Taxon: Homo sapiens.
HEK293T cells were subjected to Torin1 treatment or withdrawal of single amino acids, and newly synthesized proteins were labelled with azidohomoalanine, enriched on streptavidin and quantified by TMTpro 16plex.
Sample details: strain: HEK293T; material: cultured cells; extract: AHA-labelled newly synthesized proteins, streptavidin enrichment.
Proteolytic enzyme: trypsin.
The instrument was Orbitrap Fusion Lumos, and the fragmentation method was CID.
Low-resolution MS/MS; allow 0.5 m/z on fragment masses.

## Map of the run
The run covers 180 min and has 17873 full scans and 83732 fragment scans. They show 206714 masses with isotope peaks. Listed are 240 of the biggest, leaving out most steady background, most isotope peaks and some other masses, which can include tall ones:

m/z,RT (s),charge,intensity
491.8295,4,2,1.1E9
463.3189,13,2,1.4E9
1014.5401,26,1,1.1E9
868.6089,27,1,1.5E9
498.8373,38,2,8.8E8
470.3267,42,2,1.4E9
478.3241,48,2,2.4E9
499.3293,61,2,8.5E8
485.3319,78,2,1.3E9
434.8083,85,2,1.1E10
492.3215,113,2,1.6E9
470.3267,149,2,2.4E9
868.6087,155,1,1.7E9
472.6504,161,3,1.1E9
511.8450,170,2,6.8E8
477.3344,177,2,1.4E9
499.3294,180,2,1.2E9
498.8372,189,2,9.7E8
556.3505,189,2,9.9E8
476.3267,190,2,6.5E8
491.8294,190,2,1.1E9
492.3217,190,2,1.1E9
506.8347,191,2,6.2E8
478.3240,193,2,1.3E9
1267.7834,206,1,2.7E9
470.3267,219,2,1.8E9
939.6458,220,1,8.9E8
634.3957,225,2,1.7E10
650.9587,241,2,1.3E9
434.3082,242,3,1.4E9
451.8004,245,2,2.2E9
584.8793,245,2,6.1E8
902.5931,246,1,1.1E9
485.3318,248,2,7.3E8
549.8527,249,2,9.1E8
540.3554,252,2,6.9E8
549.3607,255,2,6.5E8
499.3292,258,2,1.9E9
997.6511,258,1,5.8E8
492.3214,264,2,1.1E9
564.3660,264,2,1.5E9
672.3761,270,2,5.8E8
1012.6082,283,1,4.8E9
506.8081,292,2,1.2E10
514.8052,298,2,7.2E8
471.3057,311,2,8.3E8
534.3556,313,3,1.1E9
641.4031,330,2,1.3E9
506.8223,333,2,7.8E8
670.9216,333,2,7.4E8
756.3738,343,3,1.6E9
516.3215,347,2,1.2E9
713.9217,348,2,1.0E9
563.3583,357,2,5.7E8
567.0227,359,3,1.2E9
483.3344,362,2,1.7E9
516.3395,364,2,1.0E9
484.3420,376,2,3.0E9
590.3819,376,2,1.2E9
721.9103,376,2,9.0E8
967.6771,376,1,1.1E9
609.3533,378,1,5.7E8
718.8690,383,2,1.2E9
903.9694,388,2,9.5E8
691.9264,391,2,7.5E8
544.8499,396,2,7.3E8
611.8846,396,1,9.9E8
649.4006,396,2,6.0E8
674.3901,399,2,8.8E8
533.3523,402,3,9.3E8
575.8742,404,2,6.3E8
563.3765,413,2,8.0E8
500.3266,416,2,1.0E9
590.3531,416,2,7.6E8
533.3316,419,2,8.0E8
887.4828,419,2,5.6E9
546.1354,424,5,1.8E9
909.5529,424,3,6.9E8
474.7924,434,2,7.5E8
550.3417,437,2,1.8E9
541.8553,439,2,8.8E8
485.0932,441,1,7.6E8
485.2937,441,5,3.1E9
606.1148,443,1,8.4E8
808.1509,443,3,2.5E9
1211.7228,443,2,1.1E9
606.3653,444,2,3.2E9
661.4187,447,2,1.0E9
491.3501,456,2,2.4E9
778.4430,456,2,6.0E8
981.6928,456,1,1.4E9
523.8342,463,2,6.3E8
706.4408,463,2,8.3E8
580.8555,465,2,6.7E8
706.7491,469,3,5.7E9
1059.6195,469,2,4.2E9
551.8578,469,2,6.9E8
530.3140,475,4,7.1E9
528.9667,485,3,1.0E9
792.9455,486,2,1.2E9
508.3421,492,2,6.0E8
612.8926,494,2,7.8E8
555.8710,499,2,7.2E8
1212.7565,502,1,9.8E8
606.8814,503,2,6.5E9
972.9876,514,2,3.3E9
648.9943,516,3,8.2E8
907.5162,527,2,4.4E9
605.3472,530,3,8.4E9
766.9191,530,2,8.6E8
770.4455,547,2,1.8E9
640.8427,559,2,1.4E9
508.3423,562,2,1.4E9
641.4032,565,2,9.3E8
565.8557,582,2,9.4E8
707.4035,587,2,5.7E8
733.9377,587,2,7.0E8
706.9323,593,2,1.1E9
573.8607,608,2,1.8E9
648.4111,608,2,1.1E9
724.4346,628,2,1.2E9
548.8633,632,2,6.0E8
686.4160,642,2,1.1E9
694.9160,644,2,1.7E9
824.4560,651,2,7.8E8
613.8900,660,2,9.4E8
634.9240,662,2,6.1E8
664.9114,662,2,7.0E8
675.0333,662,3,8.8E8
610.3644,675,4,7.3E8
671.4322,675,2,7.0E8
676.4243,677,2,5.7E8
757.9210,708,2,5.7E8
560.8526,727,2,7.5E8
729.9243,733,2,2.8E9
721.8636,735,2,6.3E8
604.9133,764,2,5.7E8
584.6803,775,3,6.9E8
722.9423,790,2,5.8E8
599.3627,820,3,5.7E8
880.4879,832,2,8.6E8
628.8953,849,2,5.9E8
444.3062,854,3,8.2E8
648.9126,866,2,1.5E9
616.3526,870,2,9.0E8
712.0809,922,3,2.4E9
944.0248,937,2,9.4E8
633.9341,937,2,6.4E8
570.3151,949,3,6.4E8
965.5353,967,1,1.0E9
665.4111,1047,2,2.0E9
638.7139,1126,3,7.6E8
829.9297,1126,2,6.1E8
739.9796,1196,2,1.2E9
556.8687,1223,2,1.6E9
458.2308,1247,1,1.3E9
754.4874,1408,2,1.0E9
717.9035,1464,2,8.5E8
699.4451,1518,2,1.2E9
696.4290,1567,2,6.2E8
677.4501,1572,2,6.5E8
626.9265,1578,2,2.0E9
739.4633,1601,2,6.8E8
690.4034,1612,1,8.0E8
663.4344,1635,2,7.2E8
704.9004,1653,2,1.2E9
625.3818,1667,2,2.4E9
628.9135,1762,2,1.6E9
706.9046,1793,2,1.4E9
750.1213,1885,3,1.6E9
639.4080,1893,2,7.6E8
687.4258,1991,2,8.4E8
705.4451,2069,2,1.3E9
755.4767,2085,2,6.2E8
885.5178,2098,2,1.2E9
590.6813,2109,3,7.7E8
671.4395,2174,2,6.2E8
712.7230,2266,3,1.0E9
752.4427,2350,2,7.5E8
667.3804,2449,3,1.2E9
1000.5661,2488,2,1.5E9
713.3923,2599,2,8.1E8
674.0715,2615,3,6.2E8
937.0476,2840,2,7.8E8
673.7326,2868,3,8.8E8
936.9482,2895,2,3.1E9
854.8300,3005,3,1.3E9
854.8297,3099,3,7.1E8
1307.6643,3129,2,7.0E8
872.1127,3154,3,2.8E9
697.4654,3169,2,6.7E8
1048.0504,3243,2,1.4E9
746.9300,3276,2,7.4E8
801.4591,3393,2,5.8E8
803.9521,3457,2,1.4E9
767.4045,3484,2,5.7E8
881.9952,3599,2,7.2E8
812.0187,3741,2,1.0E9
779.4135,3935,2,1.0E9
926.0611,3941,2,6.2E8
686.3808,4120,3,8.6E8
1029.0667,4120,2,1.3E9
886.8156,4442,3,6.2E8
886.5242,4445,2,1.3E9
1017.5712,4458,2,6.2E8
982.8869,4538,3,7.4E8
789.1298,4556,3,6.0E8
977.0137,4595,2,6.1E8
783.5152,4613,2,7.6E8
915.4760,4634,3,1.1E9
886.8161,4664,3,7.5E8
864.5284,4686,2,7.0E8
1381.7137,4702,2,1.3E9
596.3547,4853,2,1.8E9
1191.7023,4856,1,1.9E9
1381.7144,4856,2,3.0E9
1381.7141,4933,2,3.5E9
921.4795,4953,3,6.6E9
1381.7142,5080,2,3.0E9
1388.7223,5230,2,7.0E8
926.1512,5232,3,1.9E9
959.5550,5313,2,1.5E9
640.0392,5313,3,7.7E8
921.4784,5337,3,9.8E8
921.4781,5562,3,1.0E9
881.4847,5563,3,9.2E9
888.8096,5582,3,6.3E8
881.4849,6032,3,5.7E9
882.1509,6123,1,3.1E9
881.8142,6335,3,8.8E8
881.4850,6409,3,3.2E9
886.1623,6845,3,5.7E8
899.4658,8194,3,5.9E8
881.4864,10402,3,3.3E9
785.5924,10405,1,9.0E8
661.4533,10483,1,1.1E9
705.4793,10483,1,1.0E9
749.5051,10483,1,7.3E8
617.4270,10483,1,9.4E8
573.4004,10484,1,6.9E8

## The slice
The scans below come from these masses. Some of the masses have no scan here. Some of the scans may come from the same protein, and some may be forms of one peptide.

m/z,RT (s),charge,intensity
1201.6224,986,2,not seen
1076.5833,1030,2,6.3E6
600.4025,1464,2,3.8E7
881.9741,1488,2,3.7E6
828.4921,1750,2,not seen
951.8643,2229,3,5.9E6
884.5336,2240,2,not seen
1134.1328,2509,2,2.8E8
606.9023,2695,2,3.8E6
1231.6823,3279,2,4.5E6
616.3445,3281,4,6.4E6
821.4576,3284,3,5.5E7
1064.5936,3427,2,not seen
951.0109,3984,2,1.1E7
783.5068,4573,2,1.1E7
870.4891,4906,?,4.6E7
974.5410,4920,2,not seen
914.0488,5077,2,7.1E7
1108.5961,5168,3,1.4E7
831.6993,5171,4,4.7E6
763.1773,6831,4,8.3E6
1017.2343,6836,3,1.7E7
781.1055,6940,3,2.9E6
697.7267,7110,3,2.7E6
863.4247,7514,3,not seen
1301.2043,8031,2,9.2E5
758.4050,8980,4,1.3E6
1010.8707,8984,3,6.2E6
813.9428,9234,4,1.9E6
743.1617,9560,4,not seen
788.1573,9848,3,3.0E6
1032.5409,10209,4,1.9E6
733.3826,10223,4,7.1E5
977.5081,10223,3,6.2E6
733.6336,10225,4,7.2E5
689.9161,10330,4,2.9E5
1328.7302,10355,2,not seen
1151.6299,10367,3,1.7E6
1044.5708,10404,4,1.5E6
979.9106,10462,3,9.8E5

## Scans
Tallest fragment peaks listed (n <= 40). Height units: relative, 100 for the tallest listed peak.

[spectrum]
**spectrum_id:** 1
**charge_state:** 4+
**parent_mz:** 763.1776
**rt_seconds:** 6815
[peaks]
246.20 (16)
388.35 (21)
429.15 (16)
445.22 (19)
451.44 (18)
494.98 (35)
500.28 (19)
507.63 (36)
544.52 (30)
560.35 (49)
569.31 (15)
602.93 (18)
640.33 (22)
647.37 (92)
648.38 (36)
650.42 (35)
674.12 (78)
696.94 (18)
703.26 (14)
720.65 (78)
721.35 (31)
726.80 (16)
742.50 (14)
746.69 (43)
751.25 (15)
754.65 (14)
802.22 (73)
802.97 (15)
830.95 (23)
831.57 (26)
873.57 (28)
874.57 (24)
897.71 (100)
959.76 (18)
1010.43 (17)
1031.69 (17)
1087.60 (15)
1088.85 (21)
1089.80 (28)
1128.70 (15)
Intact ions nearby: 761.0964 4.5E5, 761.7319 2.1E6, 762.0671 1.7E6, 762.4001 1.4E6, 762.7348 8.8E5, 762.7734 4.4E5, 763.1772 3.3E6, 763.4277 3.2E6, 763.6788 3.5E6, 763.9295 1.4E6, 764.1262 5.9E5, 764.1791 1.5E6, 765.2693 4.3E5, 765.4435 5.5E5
Fragment assignments:
246.20 → y2
494.98 → b7++
544.52 → b8++
560.35 → y5 or b3
647.37 → y6 or b4
721.35 → y18+++
742.50 → b5-H2O or y7-H2O
802.22 → y20+++
830.95 → y21+++
873.57 → y8
1010.43 → b14++
1031.69 → y10 or y17++
1087.60 → b8
Peptide candidates: {"[TMTpro]-SPASIEVVK[TMTpro]PMEAASAILSQADAR": 0.90}

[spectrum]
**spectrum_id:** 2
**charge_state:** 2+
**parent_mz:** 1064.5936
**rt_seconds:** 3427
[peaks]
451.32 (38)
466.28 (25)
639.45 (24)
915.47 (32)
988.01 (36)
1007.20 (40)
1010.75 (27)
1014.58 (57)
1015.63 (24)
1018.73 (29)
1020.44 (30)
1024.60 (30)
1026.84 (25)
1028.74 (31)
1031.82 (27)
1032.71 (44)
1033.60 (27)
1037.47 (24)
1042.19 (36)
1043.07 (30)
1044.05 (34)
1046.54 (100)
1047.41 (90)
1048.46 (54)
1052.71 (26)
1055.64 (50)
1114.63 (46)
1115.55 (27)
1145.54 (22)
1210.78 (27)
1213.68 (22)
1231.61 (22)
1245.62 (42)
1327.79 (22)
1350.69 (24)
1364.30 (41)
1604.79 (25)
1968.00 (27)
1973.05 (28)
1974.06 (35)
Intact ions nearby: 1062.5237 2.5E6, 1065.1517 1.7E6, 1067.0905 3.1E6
Fragment assignments:
451.32 → y1
639.45 → y3
915.47 → b5
1014.58 → b6
1015.63 → b6 13C
1055.64 → precursor-H2O++
1114.63 → y8
1115.55 → y8 13C
1213.68 → y9
1327.79 → y10
1604.79 → y12-NH3
Peptide candidates: {"[TMTpro]-TTFFNVSSSTLTSK[TMTpro]": 0.90}

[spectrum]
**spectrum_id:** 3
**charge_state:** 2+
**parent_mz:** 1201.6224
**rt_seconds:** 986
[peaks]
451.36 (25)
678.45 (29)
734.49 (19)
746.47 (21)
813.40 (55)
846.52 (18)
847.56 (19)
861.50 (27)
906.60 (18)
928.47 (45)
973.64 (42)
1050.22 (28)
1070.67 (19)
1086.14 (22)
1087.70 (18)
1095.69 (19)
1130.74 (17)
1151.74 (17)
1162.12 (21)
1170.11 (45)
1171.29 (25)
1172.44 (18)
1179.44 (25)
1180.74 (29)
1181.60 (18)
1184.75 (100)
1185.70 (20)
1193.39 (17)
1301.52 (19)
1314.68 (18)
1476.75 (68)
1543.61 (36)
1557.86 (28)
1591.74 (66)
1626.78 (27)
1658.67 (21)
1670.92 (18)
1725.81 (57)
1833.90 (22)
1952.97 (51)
Fragment assignments:
451.36 → y1
678.45 → y3
813.40 → b10++
846.52 → b4
906.60 → y5
1180.74 → y7-H2O
1181.60 → y7-H2O 13C
Peptide candidates: {"[TMTpro]-HQYINEDEYEVNLK[TMTpro]": 0.90}

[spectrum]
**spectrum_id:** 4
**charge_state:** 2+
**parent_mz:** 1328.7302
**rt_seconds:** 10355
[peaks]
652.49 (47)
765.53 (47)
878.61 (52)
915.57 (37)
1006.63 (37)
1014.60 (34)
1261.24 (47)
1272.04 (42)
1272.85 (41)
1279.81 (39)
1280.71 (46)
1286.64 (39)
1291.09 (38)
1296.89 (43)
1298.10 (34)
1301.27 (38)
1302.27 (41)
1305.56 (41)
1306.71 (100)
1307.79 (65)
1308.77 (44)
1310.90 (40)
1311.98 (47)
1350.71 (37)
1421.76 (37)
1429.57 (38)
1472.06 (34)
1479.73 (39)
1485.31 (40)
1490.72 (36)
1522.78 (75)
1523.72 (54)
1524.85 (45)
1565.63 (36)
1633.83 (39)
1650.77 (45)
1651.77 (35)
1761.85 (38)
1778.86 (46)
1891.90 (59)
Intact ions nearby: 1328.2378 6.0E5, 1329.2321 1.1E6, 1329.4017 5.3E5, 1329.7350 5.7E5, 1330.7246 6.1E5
Fragment assignments:
652.49 → b3
765.53 → b4
878.61 → b5
915.57 → y8
1006.63 → b6
1014.60 → y9
1306.71 → y11
1307.79 → y11 13C
1350.71 → b9
1421.76 → y12
1479.73 → b10
1522.78 → y13
1523.72 → y13 13C
1650.77 → y14
1651.77 → y14 13C
1778.86 → y15
1891.90 → y16
Peptide candidates: {"[TMTpro]-LAYLLQQTDEYVANLTELVR": 0.99}

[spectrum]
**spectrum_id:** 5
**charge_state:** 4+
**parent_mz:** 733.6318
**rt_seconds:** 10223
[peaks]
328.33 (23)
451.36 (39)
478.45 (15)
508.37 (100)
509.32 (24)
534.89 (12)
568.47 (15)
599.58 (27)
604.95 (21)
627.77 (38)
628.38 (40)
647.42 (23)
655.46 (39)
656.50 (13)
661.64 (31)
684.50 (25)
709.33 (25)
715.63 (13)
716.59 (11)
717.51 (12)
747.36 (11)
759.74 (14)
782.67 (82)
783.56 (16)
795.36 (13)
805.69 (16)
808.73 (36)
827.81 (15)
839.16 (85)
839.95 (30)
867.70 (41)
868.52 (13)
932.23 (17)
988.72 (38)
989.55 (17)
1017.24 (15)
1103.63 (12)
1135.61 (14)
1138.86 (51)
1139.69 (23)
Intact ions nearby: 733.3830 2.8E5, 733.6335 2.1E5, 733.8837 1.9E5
Fragment assignments:
328.33 → y3++
451.36 → y1
478.45 → y7++
508.37 → y2
509.32 → y2 13C
534.89 → y8++
568.47 → b7++
599.58 → y9++
627.77 → y10++
647.42 → b3
655.46 → y3
656.50 → y3 13C
684.50 → y11++
782.67 → b10++
783.56 → y5
805.69 → y13++
839.16 → b11++
867.70 → b12++
932.23 → b13++
988.72 → b14++
1017.24 → b15++
1135.61 → b7
1138.86 → b18++
Peptide candidates: {"[TMTpro]-DLNPEDFWEIIGELGDGAFGK[TMTpro] via the M+1 peak": 0.90, "[TMTpro]-DLN[Deamidated]PEDFWEIIGELGDGAFGK[TMTpro]": 0.05}
The 1 Da shift has two readings: isotope or deamidation.

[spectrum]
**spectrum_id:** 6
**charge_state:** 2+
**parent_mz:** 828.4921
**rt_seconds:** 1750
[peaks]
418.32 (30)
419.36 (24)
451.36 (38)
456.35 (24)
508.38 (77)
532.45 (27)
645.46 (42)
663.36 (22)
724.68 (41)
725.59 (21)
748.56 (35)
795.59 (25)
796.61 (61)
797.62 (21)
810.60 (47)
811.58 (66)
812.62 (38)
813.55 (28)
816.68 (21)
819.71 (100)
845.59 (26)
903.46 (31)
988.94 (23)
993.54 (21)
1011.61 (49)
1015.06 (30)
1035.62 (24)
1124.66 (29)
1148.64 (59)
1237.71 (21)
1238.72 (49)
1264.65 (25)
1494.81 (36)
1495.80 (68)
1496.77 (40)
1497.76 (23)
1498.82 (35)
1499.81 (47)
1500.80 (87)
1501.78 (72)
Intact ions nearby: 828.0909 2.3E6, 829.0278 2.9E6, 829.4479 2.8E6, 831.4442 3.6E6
Fragment assignments:
451.36 → y1
508.38 → y2
532.45 → b2
645.46 → b3
811.58 → y5
812.62 → y5 13C
819.71 → precursor-H2O++
845.59 → b5
993.54 → y7-H2O
1011.61 → y7
1124.66 → y8
1148.64 → b8
1237.71 → y9
Peptide candidates: {"[TMTpro]-NLISISTDGK[TMTpro]": 0.99}

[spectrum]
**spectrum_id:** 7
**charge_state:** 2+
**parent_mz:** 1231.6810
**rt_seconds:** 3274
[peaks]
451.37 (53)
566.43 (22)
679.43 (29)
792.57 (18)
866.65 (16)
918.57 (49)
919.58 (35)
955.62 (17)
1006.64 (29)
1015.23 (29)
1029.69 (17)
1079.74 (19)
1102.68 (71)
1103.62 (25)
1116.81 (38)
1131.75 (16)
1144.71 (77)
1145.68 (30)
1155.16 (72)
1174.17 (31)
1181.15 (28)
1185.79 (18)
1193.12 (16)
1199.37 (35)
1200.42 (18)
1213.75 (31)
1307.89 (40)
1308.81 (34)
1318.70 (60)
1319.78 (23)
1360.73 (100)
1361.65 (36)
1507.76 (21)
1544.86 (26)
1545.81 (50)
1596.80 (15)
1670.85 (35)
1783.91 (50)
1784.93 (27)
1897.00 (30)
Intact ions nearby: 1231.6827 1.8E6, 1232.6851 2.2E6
Fragment assignments:
451.37 → y1
566.43 → y2
679.43 → y3
792.57 → y4
866.65 → b2
955.62 → y5
1015.23 → y11++
1029.69 → b3
1102.68 → y6
1103.62 → y6 13C
1144.71 → b4
1145.68 → b4 13C
1318.70 → y8
1319.78 → y8 13C
1360.73 → b6
1361.65 → b6 13C
1507.76 → b7
1596.80 → y10
1670.85 → b8
1783.91 → b9
1784.93 → b9 13C
1897.00 → b10
Peptide candidates: {"[TMTpro]-EK[TMTpro]YDTDFYILDK[TMTpro]": 0.99}

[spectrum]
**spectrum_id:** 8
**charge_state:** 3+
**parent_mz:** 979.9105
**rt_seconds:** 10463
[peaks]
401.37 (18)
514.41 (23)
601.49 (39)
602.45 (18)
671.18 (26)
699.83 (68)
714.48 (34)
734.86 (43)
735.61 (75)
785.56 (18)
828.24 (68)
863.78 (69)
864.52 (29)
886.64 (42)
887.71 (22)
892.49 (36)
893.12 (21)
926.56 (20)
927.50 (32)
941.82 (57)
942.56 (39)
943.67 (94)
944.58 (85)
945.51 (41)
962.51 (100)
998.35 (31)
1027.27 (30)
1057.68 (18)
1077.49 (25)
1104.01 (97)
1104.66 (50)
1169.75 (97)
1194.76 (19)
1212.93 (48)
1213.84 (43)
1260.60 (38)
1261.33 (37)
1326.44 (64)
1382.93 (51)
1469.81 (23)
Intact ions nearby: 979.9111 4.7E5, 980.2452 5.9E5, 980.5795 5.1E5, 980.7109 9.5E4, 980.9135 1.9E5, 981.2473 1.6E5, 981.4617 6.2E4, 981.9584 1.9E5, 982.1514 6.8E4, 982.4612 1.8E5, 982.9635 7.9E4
Fragment assignments:
401.37 → y3
514.41 → y4
601.49 → y5
602.45 → y5 13C
671.18 → b9++
714.48 → y6
735.61 → y14++
785.56 → y7
828.24 → b12++
863.78 → b13++
886.64 → y8
887.71 → y8 13C
892.49 → b14++
926.56 → y9-NH3
941.82 → b15++
943.67 → y9
998.35 → b16++
1077.49 → b18++
1212.93 → b21++ or y12
1469.81 → y14
Peptide candidates: {"[TMTpro]-DIGTLYLLFGAWAGVLGTALSLLIR": 0.90}

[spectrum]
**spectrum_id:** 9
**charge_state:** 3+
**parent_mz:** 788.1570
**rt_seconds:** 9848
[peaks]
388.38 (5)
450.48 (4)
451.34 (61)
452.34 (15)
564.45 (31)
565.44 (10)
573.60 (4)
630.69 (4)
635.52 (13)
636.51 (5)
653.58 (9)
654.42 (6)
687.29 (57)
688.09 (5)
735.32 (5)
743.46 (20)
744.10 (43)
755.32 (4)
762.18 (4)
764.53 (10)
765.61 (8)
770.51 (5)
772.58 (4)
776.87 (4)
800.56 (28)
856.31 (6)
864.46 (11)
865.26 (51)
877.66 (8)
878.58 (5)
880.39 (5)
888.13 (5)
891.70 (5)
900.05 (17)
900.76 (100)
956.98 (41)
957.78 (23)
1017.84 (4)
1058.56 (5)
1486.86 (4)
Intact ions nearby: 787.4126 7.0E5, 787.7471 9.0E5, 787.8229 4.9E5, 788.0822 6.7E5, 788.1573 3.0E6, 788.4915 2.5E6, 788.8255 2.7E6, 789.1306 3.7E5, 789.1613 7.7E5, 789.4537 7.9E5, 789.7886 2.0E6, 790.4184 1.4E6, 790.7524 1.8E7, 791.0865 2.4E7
Fragment assignments:
451.34 → y1
452.34 → y1 13C
564.45 → y2
565.44 → y2 13C
573.60 → b8++
630.69 → b9++
635.52 → y3
636.51 → y3 13C
687.29 → b10++
743.46 → b11++
764.53 → y4
864.46 → b13++
877.66 → y5
878.58 → y5 13C
900.05 → b14++
956.98 → b15++
Peptide candidates: {"[TMTpro]-VQALTTNLNLILEALK[TMTpro]": 0.90}

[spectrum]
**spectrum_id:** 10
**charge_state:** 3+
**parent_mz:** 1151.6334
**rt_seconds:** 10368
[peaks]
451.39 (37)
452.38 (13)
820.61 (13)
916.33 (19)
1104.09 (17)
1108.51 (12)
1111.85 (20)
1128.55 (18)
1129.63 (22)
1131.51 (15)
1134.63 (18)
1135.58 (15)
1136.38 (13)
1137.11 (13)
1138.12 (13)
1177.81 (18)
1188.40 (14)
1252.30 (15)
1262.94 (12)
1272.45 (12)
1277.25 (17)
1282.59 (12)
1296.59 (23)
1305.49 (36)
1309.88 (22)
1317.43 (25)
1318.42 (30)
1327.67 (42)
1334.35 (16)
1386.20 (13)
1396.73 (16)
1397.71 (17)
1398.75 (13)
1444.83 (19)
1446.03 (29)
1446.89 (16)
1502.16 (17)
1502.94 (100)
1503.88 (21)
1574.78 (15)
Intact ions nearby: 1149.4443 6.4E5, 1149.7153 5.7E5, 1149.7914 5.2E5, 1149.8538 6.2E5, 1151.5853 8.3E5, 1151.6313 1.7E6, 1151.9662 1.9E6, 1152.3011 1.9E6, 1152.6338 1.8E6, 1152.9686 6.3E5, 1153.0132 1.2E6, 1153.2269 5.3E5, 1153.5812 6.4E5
Fragment assignments:
451.39 → y1
452.38 → y1 13C
820.61 → y4
916.33 → b14++
1128.55 → b8-H2O
1129.63 → b8-NH3
1134.63 → y7
1135.58 → y7 13C
1309.88 → y20-H2O++
1317.43 → b21++
1396.73 → y9
1397.71 → y9 13C
1502.16 → b24++
Peptide candidates: {"[TMTpro]-AVQDVESLSNLIQEILDFDQAQQIK[TMTpro]": 0.60, "none of these": 0.40}

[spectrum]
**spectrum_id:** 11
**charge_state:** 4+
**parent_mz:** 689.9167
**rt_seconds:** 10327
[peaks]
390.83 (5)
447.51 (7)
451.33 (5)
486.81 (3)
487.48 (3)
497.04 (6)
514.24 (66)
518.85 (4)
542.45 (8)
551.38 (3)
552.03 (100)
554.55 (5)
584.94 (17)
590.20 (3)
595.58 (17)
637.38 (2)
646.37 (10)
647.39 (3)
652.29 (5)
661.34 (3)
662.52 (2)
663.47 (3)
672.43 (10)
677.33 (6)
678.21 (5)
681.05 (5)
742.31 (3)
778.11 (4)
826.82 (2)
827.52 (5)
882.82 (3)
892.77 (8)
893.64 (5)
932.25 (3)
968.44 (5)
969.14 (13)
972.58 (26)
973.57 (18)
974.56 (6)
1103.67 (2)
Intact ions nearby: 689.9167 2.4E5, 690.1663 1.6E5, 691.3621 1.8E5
Fragment assignments: none
Peptide candidates: no peptide assigned

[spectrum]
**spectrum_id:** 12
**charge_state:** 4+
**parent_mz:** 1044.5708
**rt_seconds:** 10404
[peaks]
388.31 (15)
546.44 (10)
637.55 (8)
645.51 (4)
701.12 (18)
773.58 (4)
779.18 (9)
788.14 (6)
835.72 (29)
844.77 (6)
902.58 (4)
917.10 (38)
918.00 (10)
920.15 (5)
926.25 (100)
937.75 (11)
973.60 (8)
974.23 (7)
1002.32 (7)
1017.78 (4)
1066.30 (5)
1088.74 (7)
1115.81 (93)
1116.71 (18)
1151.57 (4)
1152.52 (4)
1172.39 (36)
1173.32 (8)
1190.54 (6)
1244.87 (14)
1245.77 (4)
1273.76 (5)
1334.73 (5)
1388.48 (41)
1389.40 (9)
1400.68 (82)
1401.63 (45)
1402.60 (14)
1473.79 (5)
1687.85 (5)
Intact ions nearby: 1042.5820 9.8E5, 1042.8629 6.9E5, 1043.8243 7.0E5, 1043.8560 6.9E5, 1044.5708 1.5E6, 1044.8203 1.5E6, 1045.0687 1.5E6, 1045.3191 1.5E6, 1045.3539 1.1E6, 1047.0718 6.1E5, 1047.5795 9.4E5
Fragment assignments:
637.55 → b9++
701.12 → y12++
788.14 → b12++
917.10 → y13++
937.75 → b14++
973.60 → y14++
1002.32 → b15++
1066.30 → b16++
1115.81 → b17++
1151.57 → y17++
1172.39 → b18++
1190.54 → y10
1244.87 → y18++
1273.76 → b9
1388.48 → b19++
1400.68 → y12
1401.63 → y12 13C
1473.79 → b11
1687.85 → b13
Peptide candidates: {"[TMTpro]-EIGTVIDQIAETLWEQVLK[TMTpro]PLGDNLMEENIR": 0.90}

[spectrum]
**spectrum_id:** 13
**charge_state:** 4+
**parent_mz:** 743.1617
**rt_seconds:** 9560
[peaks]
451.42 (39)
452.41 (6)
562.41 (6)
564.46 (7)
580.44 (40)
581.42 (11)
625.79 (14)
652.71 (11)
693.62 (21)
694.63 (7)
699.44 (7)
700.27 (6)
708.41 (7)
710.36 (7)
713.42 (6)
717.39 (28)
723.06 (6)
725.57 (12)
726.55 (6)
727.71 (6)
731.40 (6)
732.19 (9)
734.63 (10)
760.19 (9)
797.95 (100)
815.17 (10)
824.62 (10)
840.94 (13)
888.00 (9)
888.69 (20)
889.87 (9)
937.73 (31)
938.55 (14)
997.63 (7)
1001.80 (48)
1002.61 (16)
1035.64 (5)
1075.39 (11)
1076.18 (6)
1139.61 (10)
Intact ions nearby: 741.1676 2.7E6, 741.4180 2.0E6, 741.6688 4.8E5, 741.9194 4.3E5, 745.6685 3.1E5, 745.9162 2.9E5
Fragment assignments:
451.42 → y1
452.41 → y1 13C
580.44 → y2
581.42 → y2 13C
693.62 → y3
694.63 → y3 13C
699.44 → b10++
888.00 → b13++
937.73 → b14++
1001.80 → b15++
1075.39 → b16++
Peptide candidates: {"[TMTpro]-AVSPELFHVIDDFVQFQLEK[TMTpro]": 0.99}

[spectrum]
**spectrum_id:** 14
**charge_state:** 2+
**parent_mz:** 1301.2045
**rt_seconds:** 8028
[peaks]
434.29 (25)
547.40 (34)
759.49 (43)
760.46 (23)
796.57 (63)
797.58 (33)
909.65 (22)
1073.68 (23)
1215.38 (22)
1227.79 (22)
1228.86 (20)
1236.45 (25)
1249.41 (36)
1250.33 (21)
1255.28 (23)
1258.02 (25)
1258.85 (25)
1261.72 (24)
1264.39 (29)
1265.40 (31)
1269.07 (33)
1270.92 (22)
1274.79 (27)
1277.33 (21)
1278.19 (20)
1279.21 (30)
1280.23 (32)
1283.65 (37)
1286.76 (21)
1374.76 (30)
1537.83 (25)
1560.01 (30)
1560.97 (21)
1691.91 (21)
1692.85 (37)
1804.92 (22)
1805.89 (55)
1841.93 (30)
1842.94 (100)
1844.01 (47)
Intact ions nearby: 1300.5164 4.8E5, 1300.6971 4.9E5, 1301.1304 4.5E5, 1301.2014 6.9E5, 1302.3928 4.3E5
Fragment assignments:
434.29 → b1
547.40 → b2
759.49 → b4
760.46 → b4 13C
796.57 → y7
797.58 → y7 13C
909.65 → y8
1227.79 → b8
1228.86 → b8 13C
1286.76 → y11
1691.91 → b12
1804.92 → b13
1841.93 → y16
Peptide candidates: {"[TMTpro]-ELPDGTFYSTLYLPINSPLR via the M+1 peak": 0.75, "[TMTpro]-ELPDGTFYSTLYLPIN[Deamidated]SPLR": 0.15}
The 1 Da shift has two readings: isotope or deamidation.

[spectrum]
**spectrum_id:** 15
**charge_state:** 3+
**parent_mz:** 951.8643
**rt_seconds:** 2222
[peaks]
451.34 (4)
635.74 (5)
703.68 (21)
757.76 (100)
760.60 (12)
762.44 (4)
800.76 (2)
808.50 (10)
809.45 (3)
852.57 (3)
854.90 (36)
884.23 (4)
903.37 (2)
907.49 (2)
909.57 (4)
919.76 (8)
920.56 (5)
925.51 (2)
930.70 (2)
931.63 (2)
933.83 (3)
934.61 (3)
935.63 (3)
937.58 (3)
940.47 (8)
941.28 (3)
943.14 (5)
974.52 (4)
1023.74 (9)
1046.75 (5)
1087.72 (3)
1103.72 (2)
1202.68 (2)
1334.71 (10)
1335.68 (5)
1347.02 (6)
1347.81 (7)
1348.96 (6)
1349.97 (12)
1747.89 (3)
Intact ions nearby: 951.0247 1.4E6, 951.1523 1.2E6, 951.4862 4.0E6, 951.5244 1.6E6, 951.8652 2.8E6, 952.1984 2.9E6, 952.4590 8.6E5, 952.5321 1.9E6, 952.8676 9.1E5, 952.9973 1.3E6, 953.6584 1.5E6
Fragment assignments:
451.34 → y1
760.60 → b8++
762.44 → b4
808.50 → y4
809.45 → y4 13C
852.57 → b10++
884.23 → y10++
909.57 → b11++
931.63 → y11-H2O++
937.58 → y5
940.47 → y11++
974.52 → b6
1023.74 → b13++
1046.75 → y13++
1087.72 → b7
1103.72 → y14++
1334.71 → y9
1335.68 → y9 13C
Peptide candidates: {"[TMTpro]-LETNPDIK[TMTpro]PSNVEPMEK[TMTpro]": 0.99}

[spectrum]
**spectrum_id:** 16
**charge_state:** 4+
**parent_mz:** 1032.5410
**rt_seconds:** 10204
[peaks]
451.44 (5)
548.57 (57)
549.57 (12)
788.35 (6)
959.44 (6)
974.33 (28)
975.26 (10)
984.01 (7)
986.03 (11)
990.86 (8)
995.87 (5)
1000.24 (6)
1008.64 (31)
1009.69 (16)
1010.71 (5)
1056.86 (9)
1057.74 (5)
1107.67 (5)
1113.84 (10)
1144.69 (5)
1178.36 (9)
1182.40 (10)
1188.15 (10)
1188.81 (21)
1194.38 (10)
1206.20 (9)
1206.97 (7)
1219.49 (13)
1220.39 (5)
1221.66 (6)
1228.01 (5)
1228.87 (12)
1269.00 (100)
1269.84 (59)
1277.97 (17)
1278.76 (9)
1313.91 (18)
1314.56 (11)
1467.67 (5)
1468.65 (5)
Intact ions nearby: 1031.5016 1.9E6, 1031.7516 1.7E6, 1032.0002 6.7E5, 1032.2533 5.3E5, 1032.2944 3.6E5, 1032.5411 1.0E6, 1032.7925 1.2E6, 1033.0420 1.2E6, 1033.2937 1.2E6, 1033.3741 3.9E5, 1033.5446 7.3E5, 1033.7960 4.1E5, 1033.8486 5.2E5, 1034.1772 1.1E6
Fragment assignments:
451.44 → y1
548.57 → y2
549.57 → y2 13C
959.44 → y7-H2O
1008.64 → y17++
1056.86 → b15++
1228.01 → b18++
1269.00 → b19-H2O++
1277.97 → b19++
1467.67 → b10
1468.65 → b10 13C
Peptide candidates: {"[TMTpro]-TM[Oxidation]IELSDNENPWTIFLETVDPELAASGATLPK[TMTpro]": 0.60, "none of these": 0.40}

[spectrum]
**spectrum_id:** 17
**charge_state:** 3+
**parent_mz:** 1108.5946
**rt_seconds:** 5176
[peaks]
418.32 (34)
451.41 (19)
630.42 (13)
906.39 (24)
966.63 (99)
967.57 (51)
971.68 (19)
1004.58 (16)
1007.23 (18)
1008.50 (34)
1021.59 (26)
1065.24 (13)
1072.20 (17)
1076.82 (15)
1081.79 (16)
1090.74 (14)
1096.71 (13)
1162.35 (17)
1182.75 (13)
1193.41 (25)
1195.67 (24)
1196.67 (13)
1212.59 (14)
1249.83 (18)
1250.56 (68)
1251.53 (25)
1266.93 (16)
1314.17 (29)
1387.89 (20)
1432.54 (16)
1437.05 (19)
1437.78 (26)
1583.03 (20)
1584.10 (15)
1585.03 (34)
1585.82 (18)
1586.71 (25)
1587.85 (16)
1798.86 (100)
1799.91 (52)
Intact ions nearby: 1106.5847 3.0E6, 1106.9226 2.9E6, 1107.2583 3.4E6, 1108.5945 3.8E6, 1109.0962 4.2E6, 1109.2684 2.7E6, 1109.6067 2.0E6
Fragment assignments:
451.41 → y1
906.39 → b15++
971.68 → b16++
1007.23 → b17++
1008.50 → b7-NH3
1182.75 → y8
1193.41 → b21++
1249.83 → b22++
1314.17 → b23++
1387.89 → b24++
1432.54 → y25++
1437.05 → b25++
Peptide candidates: {"[TMTpro]-RPPPSSVNTGGITEIMAEGGELEFVK[TMTpro]": 0.90}

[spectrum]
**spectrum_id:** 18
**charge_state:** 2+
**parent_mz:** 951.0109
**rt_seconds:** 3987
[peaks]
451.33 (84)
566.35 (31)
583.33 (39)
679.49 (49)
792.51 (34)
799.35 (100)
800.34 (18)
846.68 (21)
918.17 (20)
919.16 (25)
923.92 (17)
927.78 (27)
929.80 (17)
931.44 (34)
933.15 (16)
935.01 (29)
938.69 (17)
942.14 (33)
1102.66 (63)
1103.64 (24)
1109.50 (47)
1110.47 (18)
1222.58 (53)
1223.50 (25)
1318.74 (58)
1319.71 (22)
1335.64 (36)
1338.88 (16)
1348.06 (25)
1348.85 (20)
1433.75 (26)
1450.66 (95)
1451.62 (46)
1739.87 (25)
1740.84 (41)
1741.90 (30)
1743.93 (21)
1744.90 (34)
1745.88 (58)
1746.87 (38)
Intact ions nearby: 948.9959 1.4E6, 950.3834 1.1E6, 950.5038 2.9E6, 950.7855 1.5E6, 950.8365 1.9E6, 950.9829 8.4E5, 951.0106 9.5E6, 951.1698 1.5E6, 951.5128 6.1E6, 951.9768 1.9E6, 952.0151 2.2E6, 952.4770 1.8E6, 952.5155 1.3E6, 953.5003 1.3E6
Compared with scan 7, the neutral mass is about 561.34 Da lighter. Recurring here: that scan's y1, y2, y3, y4, y6 and y8. Shifted by that mass: scan 7's b4 to 583.33 (b2 here), b6 to 799.35 (b4 here), b8 to 1109.50 (b6 here), b9 to 1222.58 (b7 here), b10 to 1335.64 (b8 here).
Fragment assignments:
451.33 → y1
566.35 → y2
583.33 → b2
679.49 → y3
792.51 → y4
799.35 → b4
800.34 → b4 13C
942.14 → precursor-H2O++
1102.66 → y6
1103.64 → y6 13C
1109.50 → b6
1110.47 → b6 13C
1222.58 → b7
1223.50 → b7 13C
1318.74 → y8
1319.71 → y8 13C
1335.64 → b8
1433.75 → y9
1450.66 → b9
1451.62 → b9 13C
Peptide candidates: {"[TMTpro]-YDTDFYILDK[TMTpro]": 0.99}

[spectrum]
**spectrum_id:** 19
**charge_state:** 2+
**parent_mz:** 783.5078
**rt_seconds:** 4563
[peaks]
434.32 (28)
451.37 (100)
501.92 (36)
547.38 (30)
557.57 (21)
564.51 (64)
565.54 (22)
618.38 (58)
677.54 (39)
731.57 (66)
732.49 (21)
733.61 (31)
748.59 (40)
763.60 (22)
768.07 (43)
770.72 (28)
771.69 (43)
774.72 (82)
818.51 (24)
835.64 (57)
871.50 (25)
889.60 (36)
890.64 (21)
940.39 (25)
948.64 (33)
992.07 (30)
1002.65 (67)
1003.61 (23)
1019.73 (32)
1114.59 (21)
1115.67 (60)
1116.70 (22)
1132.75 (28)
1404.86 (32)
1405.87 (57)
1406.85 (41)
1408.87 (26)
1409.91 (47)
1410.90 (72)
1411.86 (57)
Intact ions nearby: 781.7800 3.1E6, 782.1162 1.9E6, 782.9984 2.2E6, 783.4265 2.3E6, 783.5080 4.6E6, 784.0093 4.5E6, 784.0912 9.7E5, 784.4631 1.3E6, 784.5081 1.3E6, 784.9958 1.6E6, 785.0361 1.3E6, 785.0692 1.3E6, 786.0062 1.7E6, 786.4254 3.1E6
Fragment assignments:
434.32 → b1
451.37 → y1
547.38 → b2
564.51 → y2
565.54 → y2 13C
618.38 → b3
677.54 → y3
731.57 → b4
732.49 → b4 13C
748.59 → y4
774.72 → precursor-H2O++
818.51 → b5
835.64 → y5
871.50 → b6-H2O
889.60 → b6
890.64 → b6 13C
948.64 → y6
1002.65 → b7
1003.61 → b7 13C
1019.73 → y7
1115.67 → b8
1116.70 → b8 13C
1132.75 → y8
Peptide candidates: {"[TMTpro]-ELALSALLK[TMTpro]": 0.99}

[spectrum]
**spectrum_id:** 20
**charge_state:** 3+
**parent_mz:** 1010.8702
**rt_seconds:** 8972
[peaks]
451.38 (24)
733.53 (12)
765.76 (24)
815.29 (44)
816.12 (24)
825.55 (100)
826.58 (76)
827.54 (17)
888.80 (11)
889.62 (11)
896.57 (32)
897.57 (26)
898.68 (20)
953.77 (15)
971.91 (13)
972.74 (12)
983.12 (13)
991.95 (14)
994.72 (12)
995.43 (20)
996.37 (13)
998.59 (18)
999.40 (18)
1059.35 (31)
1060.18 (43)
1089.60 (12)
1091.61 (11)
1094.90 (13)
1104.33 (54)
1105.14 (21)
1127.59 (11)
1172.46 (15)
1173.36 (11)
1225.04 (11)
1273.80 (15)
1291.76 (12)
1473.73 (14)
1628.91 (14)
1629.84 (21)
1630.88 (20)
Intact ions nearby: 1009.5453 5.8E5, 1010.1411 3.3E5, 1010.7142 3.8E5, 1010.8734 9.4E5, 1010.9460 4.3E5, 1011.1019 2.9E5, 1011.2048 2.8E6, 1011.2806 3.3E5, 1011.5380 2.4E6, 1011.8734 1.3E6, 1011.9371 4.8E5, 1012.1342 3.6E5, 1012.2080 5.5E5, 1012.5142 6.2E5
Fragment assignments:
451.38 → y1
733.53 → b3
765.76 → b11++
815.29 → b12++
825.55 → y5
888.80 → b13++
896.57 → y6
1059.35 → b16-H2O++
1094.90 → b17-H2O++
1628.91 → b12
Peptide candidates: {"[TMTpro]-LEWPLTEVAEGVFETEAPGGYK[TMTpro]": 0.90}

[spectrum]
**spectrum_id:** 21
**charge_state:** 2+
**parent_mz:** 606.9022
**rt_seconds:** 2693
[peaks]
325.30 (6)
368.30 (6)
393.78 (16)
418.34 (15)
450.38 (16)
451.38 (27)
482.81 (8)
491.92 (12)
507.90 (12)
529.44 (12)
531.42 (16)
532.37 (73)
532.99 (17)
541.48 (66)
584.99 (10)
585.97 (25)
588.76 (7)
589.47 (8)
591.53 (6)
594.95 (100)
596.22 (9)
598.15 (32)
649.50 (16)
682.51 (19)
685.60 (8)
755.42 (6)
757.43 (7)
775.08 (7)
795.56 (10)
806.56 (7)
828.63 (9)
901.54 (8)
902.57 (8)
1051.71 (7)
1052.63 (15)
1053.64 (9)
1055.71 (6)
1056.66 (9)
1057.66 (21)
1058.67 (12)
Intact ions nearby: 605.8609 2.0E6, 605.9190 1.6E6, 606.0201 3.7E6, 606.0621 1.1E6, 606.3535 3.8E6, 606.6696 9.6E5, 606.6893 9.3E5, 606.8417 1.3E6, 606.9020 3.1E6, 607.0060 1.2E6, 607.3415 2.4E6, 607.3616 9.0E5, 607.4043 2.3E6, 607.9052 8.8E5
Fragment assignments:
368.30 → y3-NH3
418.34 → b1
531.42 → b2
598.15 → precursor-H2O++
682.51 → y6
795.56 → y7
828.63 → b5
Peptide candidates: {"[TMTpro]-LIPTVPLR": 0.90}

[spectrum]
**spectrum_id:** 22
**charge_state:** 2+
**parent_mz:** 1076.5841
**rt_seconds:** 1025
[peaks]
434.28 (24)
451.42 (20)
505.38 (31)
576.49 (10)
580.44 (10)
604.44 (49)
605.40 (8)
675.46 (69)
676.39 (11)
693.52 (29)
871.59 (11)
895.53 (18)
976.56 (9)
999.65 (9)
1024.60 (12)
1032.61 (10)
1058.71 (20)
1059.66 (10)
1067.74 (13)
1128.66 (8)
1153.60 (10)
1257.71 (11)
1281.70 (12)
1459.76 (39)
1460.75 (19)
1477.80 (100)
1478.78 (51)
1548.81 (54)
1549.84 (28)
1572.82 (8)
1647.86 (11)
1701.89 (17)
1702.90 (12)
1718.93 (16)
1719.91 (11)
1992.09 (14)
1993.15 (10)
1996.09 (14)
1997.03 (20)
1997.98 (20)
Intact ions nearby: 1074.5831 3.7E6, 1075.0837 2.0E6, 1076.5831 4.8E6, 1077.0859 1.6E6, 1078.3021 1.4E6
Fragment assignments:
434.28 → b1
451.42 → y1
505.38 → b2
576.49 → a3
580.44 → y2
604.44 → b3
605.40 → b3 13C
675.46 → b4
676.39 → b4 13C
693.52 → y3
871.59 → b6
895.53 → y5
999.65 → b7
1024.60 → y6
1067.74 → precursor-H2O++
1128.66 → b8
1153.60 → y7
1257.71 → b9
1281.70 → y8
1459.76 → b11
1477.80 → y10
1478.78 → y10 13C
1548.81 → y11
1549.84 → y11 13C
1572.82 → b12
1647.86 → y12
1701.89 → b13
1702.90 → b13 13C
1718.93 → y13
1719.91 → y13 13C
Peptide candidates: {"[TMTpro]-EAVAPVQEESDLEK[TMTpro]": 0.99}

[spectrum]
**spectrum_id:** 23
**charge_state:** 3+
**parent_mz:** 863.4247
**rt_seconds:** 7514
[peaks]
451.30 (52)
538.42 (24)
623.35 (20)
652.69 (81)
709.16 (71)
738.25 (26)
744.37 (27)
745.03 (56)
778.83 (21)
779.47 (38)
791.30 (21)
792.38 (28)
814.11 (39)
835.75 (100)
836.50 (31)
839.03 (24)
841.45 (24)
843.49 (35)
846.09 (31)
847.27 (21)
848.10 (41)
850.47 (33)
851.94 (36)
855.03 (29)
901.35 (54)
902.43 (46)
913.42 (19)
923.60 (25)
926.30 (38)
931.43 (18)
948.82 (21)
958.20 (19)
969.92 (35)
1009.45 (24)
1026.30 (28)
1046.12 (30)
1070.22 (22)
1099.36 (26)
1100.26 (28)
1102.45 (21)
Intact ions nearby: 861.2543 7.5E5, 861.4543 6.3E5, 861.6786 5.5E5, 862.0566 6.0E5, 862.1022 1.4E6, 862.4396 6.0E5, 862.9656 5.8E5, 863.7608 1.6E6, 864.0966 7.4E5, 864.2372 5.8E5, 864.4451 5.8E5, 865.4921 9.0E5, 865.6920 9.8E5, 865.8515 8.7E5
Fragment assignments:
451.30 → y3
623.35 → y5
709.16 → b10++
738.25 → y6
744.37 → b11++ or b4-H2O
792.38 → y14++
901.35 → y7
926.30 → b14++
1102.45 → b7-NH3
Peptide candidates: {"[TMTpro]-EAQEDELLALASIYDGDEFR": 0.90}

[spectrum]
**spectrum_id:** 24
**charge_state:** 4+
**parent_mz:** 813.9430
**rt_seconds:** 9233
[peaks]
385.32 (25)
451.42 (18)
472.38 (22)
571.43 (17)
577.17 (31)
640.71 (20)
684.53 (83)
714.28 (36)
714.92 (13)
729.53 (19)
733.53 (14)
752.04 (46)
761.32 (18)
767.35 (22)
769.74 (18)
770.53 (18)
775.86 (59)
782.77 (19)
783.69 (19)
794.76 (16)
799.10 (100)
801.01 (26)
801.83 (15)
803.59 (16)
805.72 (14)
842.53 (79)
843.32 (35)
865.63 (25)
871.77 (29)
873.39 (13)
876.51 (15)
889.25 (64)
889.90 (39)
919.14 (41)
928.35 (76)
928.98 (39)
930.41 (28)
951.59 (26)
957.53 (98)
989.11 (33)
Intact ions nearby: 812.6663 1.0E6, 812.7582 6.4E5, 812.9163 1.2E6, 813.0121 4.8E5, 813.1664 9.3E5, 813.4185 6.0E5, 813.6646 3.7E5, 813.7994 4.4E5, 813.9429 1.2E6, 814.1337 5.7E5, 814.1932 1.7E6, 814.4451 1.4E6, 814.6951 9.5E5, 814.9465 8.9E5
Fragment assignments:
385.32 → y3
472.38 → y4
571.43 → y5
577.17 → b8++
729.53 → y7
752.04 → y14++
842.53 → y8
Peptide candidates: {"[TMTpro]-VTGQHPEVPPAFWNNAFTLLSAVSLPR": 0.90}

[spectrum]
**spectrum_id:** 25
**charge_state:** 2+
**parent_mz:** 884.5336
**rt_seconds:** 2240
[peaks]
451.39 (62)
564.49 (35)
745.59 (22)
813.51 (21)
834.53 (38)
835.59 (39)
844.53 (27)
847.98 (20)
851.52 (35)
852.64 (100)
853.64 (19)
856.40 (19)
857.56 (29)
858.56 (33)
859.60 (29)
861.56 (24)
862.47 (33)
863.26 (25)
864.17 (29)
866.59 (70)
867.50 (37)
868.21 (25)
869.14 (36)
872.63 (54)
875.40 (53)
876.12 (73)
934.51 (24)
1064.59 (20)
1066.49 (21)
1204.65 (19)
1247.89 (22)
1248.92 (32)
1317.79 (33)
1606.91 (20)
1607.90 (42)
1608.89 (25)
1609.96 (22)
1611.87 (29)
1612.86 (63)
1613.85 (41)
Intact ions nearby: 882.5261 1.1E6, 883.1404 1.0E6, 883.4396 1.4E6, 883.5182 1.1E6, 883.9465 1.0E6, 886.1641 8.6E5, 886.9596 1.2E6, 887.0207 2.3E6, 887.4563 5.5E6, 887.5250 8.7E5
Fragment assignments:
451.39 → y1
564.49 → y2
834.53 → y5
835.59 → b5
875.40 → precursor-H2O++
934.51 → b6
1064.59 → y7
1204.65 → b9
1248.92 → y9
1317.79 → b10
Peptide candidates: {"[TMTpro]-QSALMVNGVLK[TMTpro]": 0.99}

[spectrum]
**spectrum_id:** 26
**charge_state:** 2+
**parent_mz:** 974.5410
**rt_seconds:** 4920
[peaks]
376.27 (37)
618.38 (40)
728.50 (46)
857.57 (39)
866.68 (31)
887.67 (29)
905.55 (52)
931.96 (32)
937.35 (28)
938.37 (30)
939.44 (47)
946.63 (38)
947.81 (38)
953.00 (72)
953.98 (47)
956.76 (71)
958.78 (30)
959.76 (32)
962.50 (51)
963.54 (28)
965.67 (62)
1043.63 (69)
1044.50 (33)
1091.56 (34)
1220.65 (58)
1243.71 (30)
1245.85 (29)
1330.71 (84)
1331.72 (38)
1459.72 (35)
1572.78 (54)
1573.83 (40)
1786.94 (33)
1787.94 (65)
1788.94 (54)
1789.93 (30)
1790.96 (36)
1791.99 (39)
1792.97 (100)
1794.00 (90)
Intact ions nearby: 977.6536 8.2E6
Fragment assignments:
376.27 → b1
618.38 → b3
728.50 → y6
857.57 → y7
887.67 → b6-H2O
905.55 → b6
965.67 → precursor-H2O++
1043.63 → y8
1044.50 → y8 13C
1091.56 → b7
1220.65 → b8
1243.71 → y10
1330.71 → y11
1331.72 → y11 13C
1459.72 → y12
1572.78 → y13
1573.83 → y13 13C
Peptide candidates: {"[TMTpro]-ALESSLWELQALQR": 0.99}

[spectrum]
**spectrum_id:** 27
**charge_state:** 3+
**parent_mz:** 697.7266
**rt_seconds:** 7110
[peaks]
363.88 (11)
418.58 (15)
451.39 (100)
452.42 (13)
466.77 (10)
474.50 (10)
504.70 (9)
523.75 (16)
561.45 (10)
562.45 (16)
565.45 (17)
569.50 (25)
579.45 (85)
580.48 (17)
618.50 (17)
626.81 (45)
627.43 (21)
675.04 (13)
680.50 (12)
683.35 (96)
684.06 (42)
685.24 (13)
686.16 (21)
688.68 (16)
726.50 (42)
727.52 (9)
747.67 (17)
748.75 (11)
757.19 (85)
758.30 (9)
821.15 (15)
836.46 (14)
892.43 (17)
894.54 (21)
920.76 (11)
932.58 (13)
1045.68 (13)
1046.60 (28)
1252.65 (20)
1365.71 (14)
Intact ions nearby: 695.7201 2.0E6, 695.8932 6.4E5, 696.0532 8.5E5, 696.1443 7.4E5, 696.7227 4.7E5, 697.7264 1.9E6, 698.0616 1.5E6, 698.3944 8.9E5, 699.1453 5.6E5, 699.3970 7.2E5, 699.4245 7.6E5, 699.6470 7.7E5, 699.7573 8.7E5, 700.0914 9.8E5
Fragment assignments:
363.88 → y3++
451.39 → y1
452.42 → y1 13C
504.70 → b6++
561.45 → y2-H2O
562.45 → y2-NH3
565.45 → b2
569.50 → b7++
579.45 → y2
580.48 → y2 13C
626.81 → b8++
680.50 → b3
683.35 → b9++
726.50 → y3
727.52 → y3 13C
757.19 → b10++
821.15 → b11++
894.54 → b5
1252.65 → b8
1365.71 → b9
Peptide candidates: {"[TMTpro]-LFDTLNEDLFQK[TMTpro]": 0.99}

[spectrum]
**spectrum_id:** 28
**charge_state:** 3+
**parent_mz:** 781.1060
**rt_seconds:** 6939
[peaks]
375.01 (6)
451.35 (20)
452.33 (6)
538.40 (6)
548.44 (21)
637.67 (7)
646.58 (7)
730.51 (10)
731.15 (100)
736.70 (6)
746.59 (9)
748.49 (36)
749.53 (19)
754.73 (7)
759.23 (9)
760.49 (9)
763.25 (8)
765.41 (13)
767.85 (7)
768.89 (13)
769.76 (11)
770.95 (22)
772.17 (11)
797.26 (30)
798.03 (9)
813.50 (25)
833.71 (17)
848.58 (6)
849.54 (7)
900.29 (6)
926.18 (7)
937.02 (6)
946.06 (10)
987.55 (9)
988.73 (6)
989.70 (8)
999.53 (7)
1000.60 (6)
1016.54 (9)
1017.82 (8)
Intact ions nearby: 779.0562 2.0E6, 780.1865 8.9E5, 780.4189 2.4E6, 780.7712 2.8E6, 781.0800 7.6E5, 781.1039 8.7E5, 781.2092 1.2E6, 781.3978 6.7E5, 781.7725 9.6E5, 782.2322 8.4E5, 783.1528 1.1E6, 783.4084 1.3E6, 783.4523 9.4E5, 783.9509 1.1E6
Fragment assignments:
375.01 → y4++
451.35 → y1
538.40 → y2
730.51 → y4-H2O
746.59 → b10++
748.49 → y4
749.53 → y4 13C
797.26 → b11++
849.54 → y5
900.29 → b5
999.53 → b6
Peptide candidates: {"[TMTpro]-FYVADVYTDLTPLSK[TMTpro] via the M+1 peak": 0.99}

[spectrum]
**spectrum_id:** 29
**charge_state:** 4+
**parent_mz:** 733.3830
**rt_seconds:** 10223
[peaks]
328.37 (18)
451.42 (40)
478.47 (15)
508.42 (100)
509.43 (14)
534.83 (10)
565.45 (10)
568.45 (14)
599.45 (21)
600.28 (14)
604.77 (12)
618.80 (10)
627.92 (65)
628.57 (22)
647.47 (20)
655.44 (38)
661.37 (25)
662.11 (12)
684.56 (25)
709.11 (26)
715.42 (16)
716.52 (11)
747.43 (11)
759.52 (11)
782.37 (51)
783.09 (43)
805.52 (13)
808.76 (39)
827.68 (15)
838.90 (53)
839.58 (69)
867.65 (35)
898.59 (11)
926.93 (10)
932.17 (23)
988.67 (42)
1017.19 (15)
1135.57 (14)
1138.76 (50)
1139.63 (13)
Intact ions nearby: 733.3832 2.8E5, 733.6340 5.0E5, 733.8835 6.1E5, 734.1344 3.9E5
Fragment assignments:
328.37 → y3++
451.42 → y1
478.47 → y7++
508.42 → y2
509.43 → y2 13C
534.83 → y8++
568.45 → b7++
599.45 → y9++
627.92 → y10++
647.47 → b3
655.44 → y3
661.37 → b8++
684.56 → y11++
782.37 → b10++
805.52 → y13++
838.90 → b11++
867.65 → b12++
898.59 → y6
932.17 → b13++
988.67 → b14++ or b6
1017.19 → b15++
1135.57 → b7
1138.76 → b18++
Peptide candidates: {"[TMTpro]-DLNPEDFWEIIGELGDGAFGK[TMTpro]": 0.99}

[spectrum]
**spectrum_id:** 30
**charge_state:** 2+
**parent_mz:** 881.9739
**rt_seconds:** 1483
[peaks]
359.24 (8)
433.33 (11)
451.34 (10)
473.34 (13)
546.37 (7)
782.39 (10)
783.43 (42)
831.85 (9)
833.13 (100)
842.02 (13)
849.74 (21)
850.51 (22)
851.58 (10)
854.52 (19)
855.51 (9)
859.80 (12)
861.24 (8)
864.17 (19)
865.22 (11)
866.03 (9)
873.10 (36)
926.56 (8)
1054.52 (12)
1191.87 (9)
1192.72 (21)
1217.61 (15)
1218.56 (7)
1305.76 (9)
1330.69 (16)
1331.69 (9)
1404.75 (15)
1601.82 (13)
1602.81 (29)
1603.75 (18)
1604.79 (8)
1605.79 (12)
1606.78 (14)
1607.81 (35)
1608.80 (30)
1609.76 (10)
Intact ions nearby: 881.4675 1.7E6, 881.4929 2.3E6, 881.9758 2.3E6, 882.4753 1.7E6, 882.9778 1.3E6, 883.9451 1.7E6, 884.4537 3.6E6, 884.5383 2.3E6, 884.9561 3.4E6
Fragment assignments:
359.24 → y3
433.33 → b1
546.37 → b2
873.10 → precursor-H2O++
926.56 → y8
1054.52 → y9
1217.61 → y10
1218.56 → y10 13C
1305.76 → b8
1330.69 → y11
1331.69 → y11 13C
1404.75 → b9
Peptide candidates: {"[TMTpro]-QIYQTYGFVPSR": 0.90}

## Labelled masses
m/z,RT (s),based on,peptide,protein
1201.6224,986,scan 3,[TMTpro]-HQYINEDEYEVNLK[TMTpro],USP7
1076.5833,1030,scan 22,[TMTpro]-EAVAPVQEESDLEK[TMTpro],DYNC1I2
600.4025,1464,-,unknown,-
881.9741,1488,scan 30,[TMTpro]-QIYQTYGFVPSR,HSPA13
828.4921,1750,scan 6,[TMTpro]-NLISISTDGK[TMTpro],DYNC1I2
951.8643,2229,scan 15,[TMTpro]-LETNPDIK[TMTpro]PSNVEPMEK[TMTpro],GNL3
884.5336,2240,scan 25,[TMTpro]-QSALMVNGVLK[TMTpro],SMARCA4
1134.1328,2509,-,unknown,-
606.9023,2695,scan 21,[TMTpro]-LIPTVPLR,METTL16
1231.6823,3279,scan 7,[TMTpro]-EK[TMTpro]YDTDFYILDK[TMTpro],DARS1
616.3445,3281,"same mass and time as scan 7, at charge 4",[TMTpro]-EK[TMTpro]YDTDFYILDK[TMTpro],DARS1
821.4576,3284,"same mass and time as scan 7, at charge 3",[TMTpro]-EK[TMTpro]YDTDFYILDK[TMTpro],DARS1
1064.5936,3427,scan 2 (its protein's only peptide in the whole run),[TMTpro]-TTFFNVSSSTLTSK[TMTpro],KATNAL1 (or a close relative) (rests on one peptide)
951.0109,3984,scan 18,[TMTpro]-YDTDFYILDK[TMTpro],DARS1
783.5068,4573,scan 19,[TMTpro]-ELALSALLK[TMTpro],NOC4L
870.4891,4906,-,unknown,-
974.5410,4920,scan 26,[TMTpro]-ALESSLWELQALQR,NOC4L
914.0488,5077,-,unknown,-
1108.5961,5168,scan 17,[TMTpro]-RPPPSSVNTGGITEIMAEGGELEFVK[TMTpro],METTL16
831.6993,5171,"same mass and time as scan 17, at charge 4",[TMTpro]-RPPPSSVNTGGITEIMAEGGELEFVK[TMTpro],METTL16
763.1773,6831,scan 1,[TMTpro]-SPASIEVVK[TMTpro]PMEAASAILSQADAR,GNL3
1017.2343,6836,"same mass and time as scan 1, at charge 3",[TMTpro]-SPASIEVVK[TMTpro]PMEAASAILSQADAR,GNL3
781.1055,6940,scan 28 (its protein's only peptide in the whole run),[TMTpro]-FYVADVYTDLTPLSK[TMTpro] via the M+1 peak,DICER1 (rests on one peptide)
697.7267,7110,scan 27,[TMTpro]-LFDTLNEDLFQK[TMTpro],HSPA13
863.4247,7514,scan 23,[TMTpro]-EAQEDELLALASIYDGDEFR,RNF14
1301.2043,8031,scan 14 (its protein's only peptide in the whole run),[TMTpro]-ELPDGTFYSTLYLPINSPLR via the M+1 peak (uncertain),DICER1 (rests on one peptide)
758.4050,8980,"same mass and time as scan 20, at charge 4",[TMTpro]-LEWPLTEVAEGVFETEAPGGYK[TMTpro],GLOD4
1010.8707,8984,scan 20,[TMTpro]-LEWPLTEVAEGVFETEAPGGYK[TMTpro],GLOD4
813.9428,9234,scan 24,[TMTpro]-VTGQHPEVPPAFWNNAFTLLSAVSLPR,NOC4L
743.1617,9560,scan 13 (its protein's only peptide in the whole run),[TMTpro]-AVSPELFHVIDDFVQFQLEK[TMTpro],DICER1 (rests on one peptide)
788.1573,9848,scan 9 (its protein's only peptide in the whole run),[TMTpro]-VQALTTNLNLILEALK[TMTpro],LARP1B (rests on one peptide)
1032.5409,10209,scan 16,[TMTpro]-TM[Oxidation]IELSDNENPWTIFLETVDPELAASGATLPK[TMTpro] (uncertain),"USP7, if the peptide is right"
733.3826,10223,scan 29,[TMTpro]-DLNPEDFWEIIGELGDGAFGK[TMTpro],SLK
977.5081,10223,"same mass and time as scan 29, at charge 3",[TMTpro]-DLNPEDFWEIIGELGDGAFGK[TMTpro],SLK
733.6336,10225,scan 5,[TMTpro]-DLNPEDFWEIIGELGDGAFGK[TMTpro] via the M+1 peak,SLK
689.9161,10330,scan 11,unknown,-
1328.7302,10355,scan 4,[TMTpro]-LAYLLQQTDEYVANLTELVR,SMARCA4
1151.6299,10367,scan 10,[TMTpro]-AVQDVESLSNLIQEILDFDQAQQIK[TMTpro] (uncertain),"RNF14, if the peptide is right"
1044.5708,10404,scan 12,[TMTpro]-EIGTVIDQIAETLWEQVLK[TMTpro]PLGDNLMEENIR,ATL2
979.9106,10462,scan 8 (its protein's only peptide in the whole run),[TMTpro]-DIGTLYLLFGAWAGVLGTALSLLIR,MT-CO1 (rests on one peptide)

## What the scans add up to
- Scans 1 and 15: 2 peptides of Guanine nucleotide-binding protein-like 3 (GNL3, Q9BVP2). These scans cover residues 92-108 and 324-347 of its 549 residues.
- Scans 4 and 25: 2 peptides of SWI/SNF-related matrix-associated actin-dependent regulator of chromatin subfamily A member 4 (SMARCA4, P51532). These scans cover residues 550-569 and 745-755 of its 1647 residues.
- Scans 6 and 22: 2 peptides of Cytoplasmic dynein 1 intermediate chain 2 (DYNC1I2, Q13409). These scans cover residues 42-55 and 397-406 of its 638 residues.
- Scans 7 and 18: 2 peptides of Aspartate--tRNA ligase, cytoplasmic (DARS1, P14868). These scans cover residues 382-393 of its 501 residues.
- Scans 13, 14 and 28: 3 peptides of Endoribonuclease Dicer (DICER1, Q9UPY3). These scans cover residues 657-676, 945-959 and 1760-1779 of its 1922 residues.
- Scans 17 and 21: 2 peptides of RNA N(6)-adenosine-methyltransferase METTL16 (METTL16, Q86W50). These scans cover residues 75-82 and 204-229 of its 562 residues.
- Scans 19, 24 and 26: 3 peptides of Nucleolar complex protein 4 homolog (NOC4L, Q9BVI4). These scans cover residues 116-124, 195-221 and 430-443 of its 516 residues.
- Scans 27 and 30: 2 peptides of Heat shock 70 kDa protein 13 (HSPA13, P48723). These scans cover residues 270-281 and 369-380 of its 471 residues.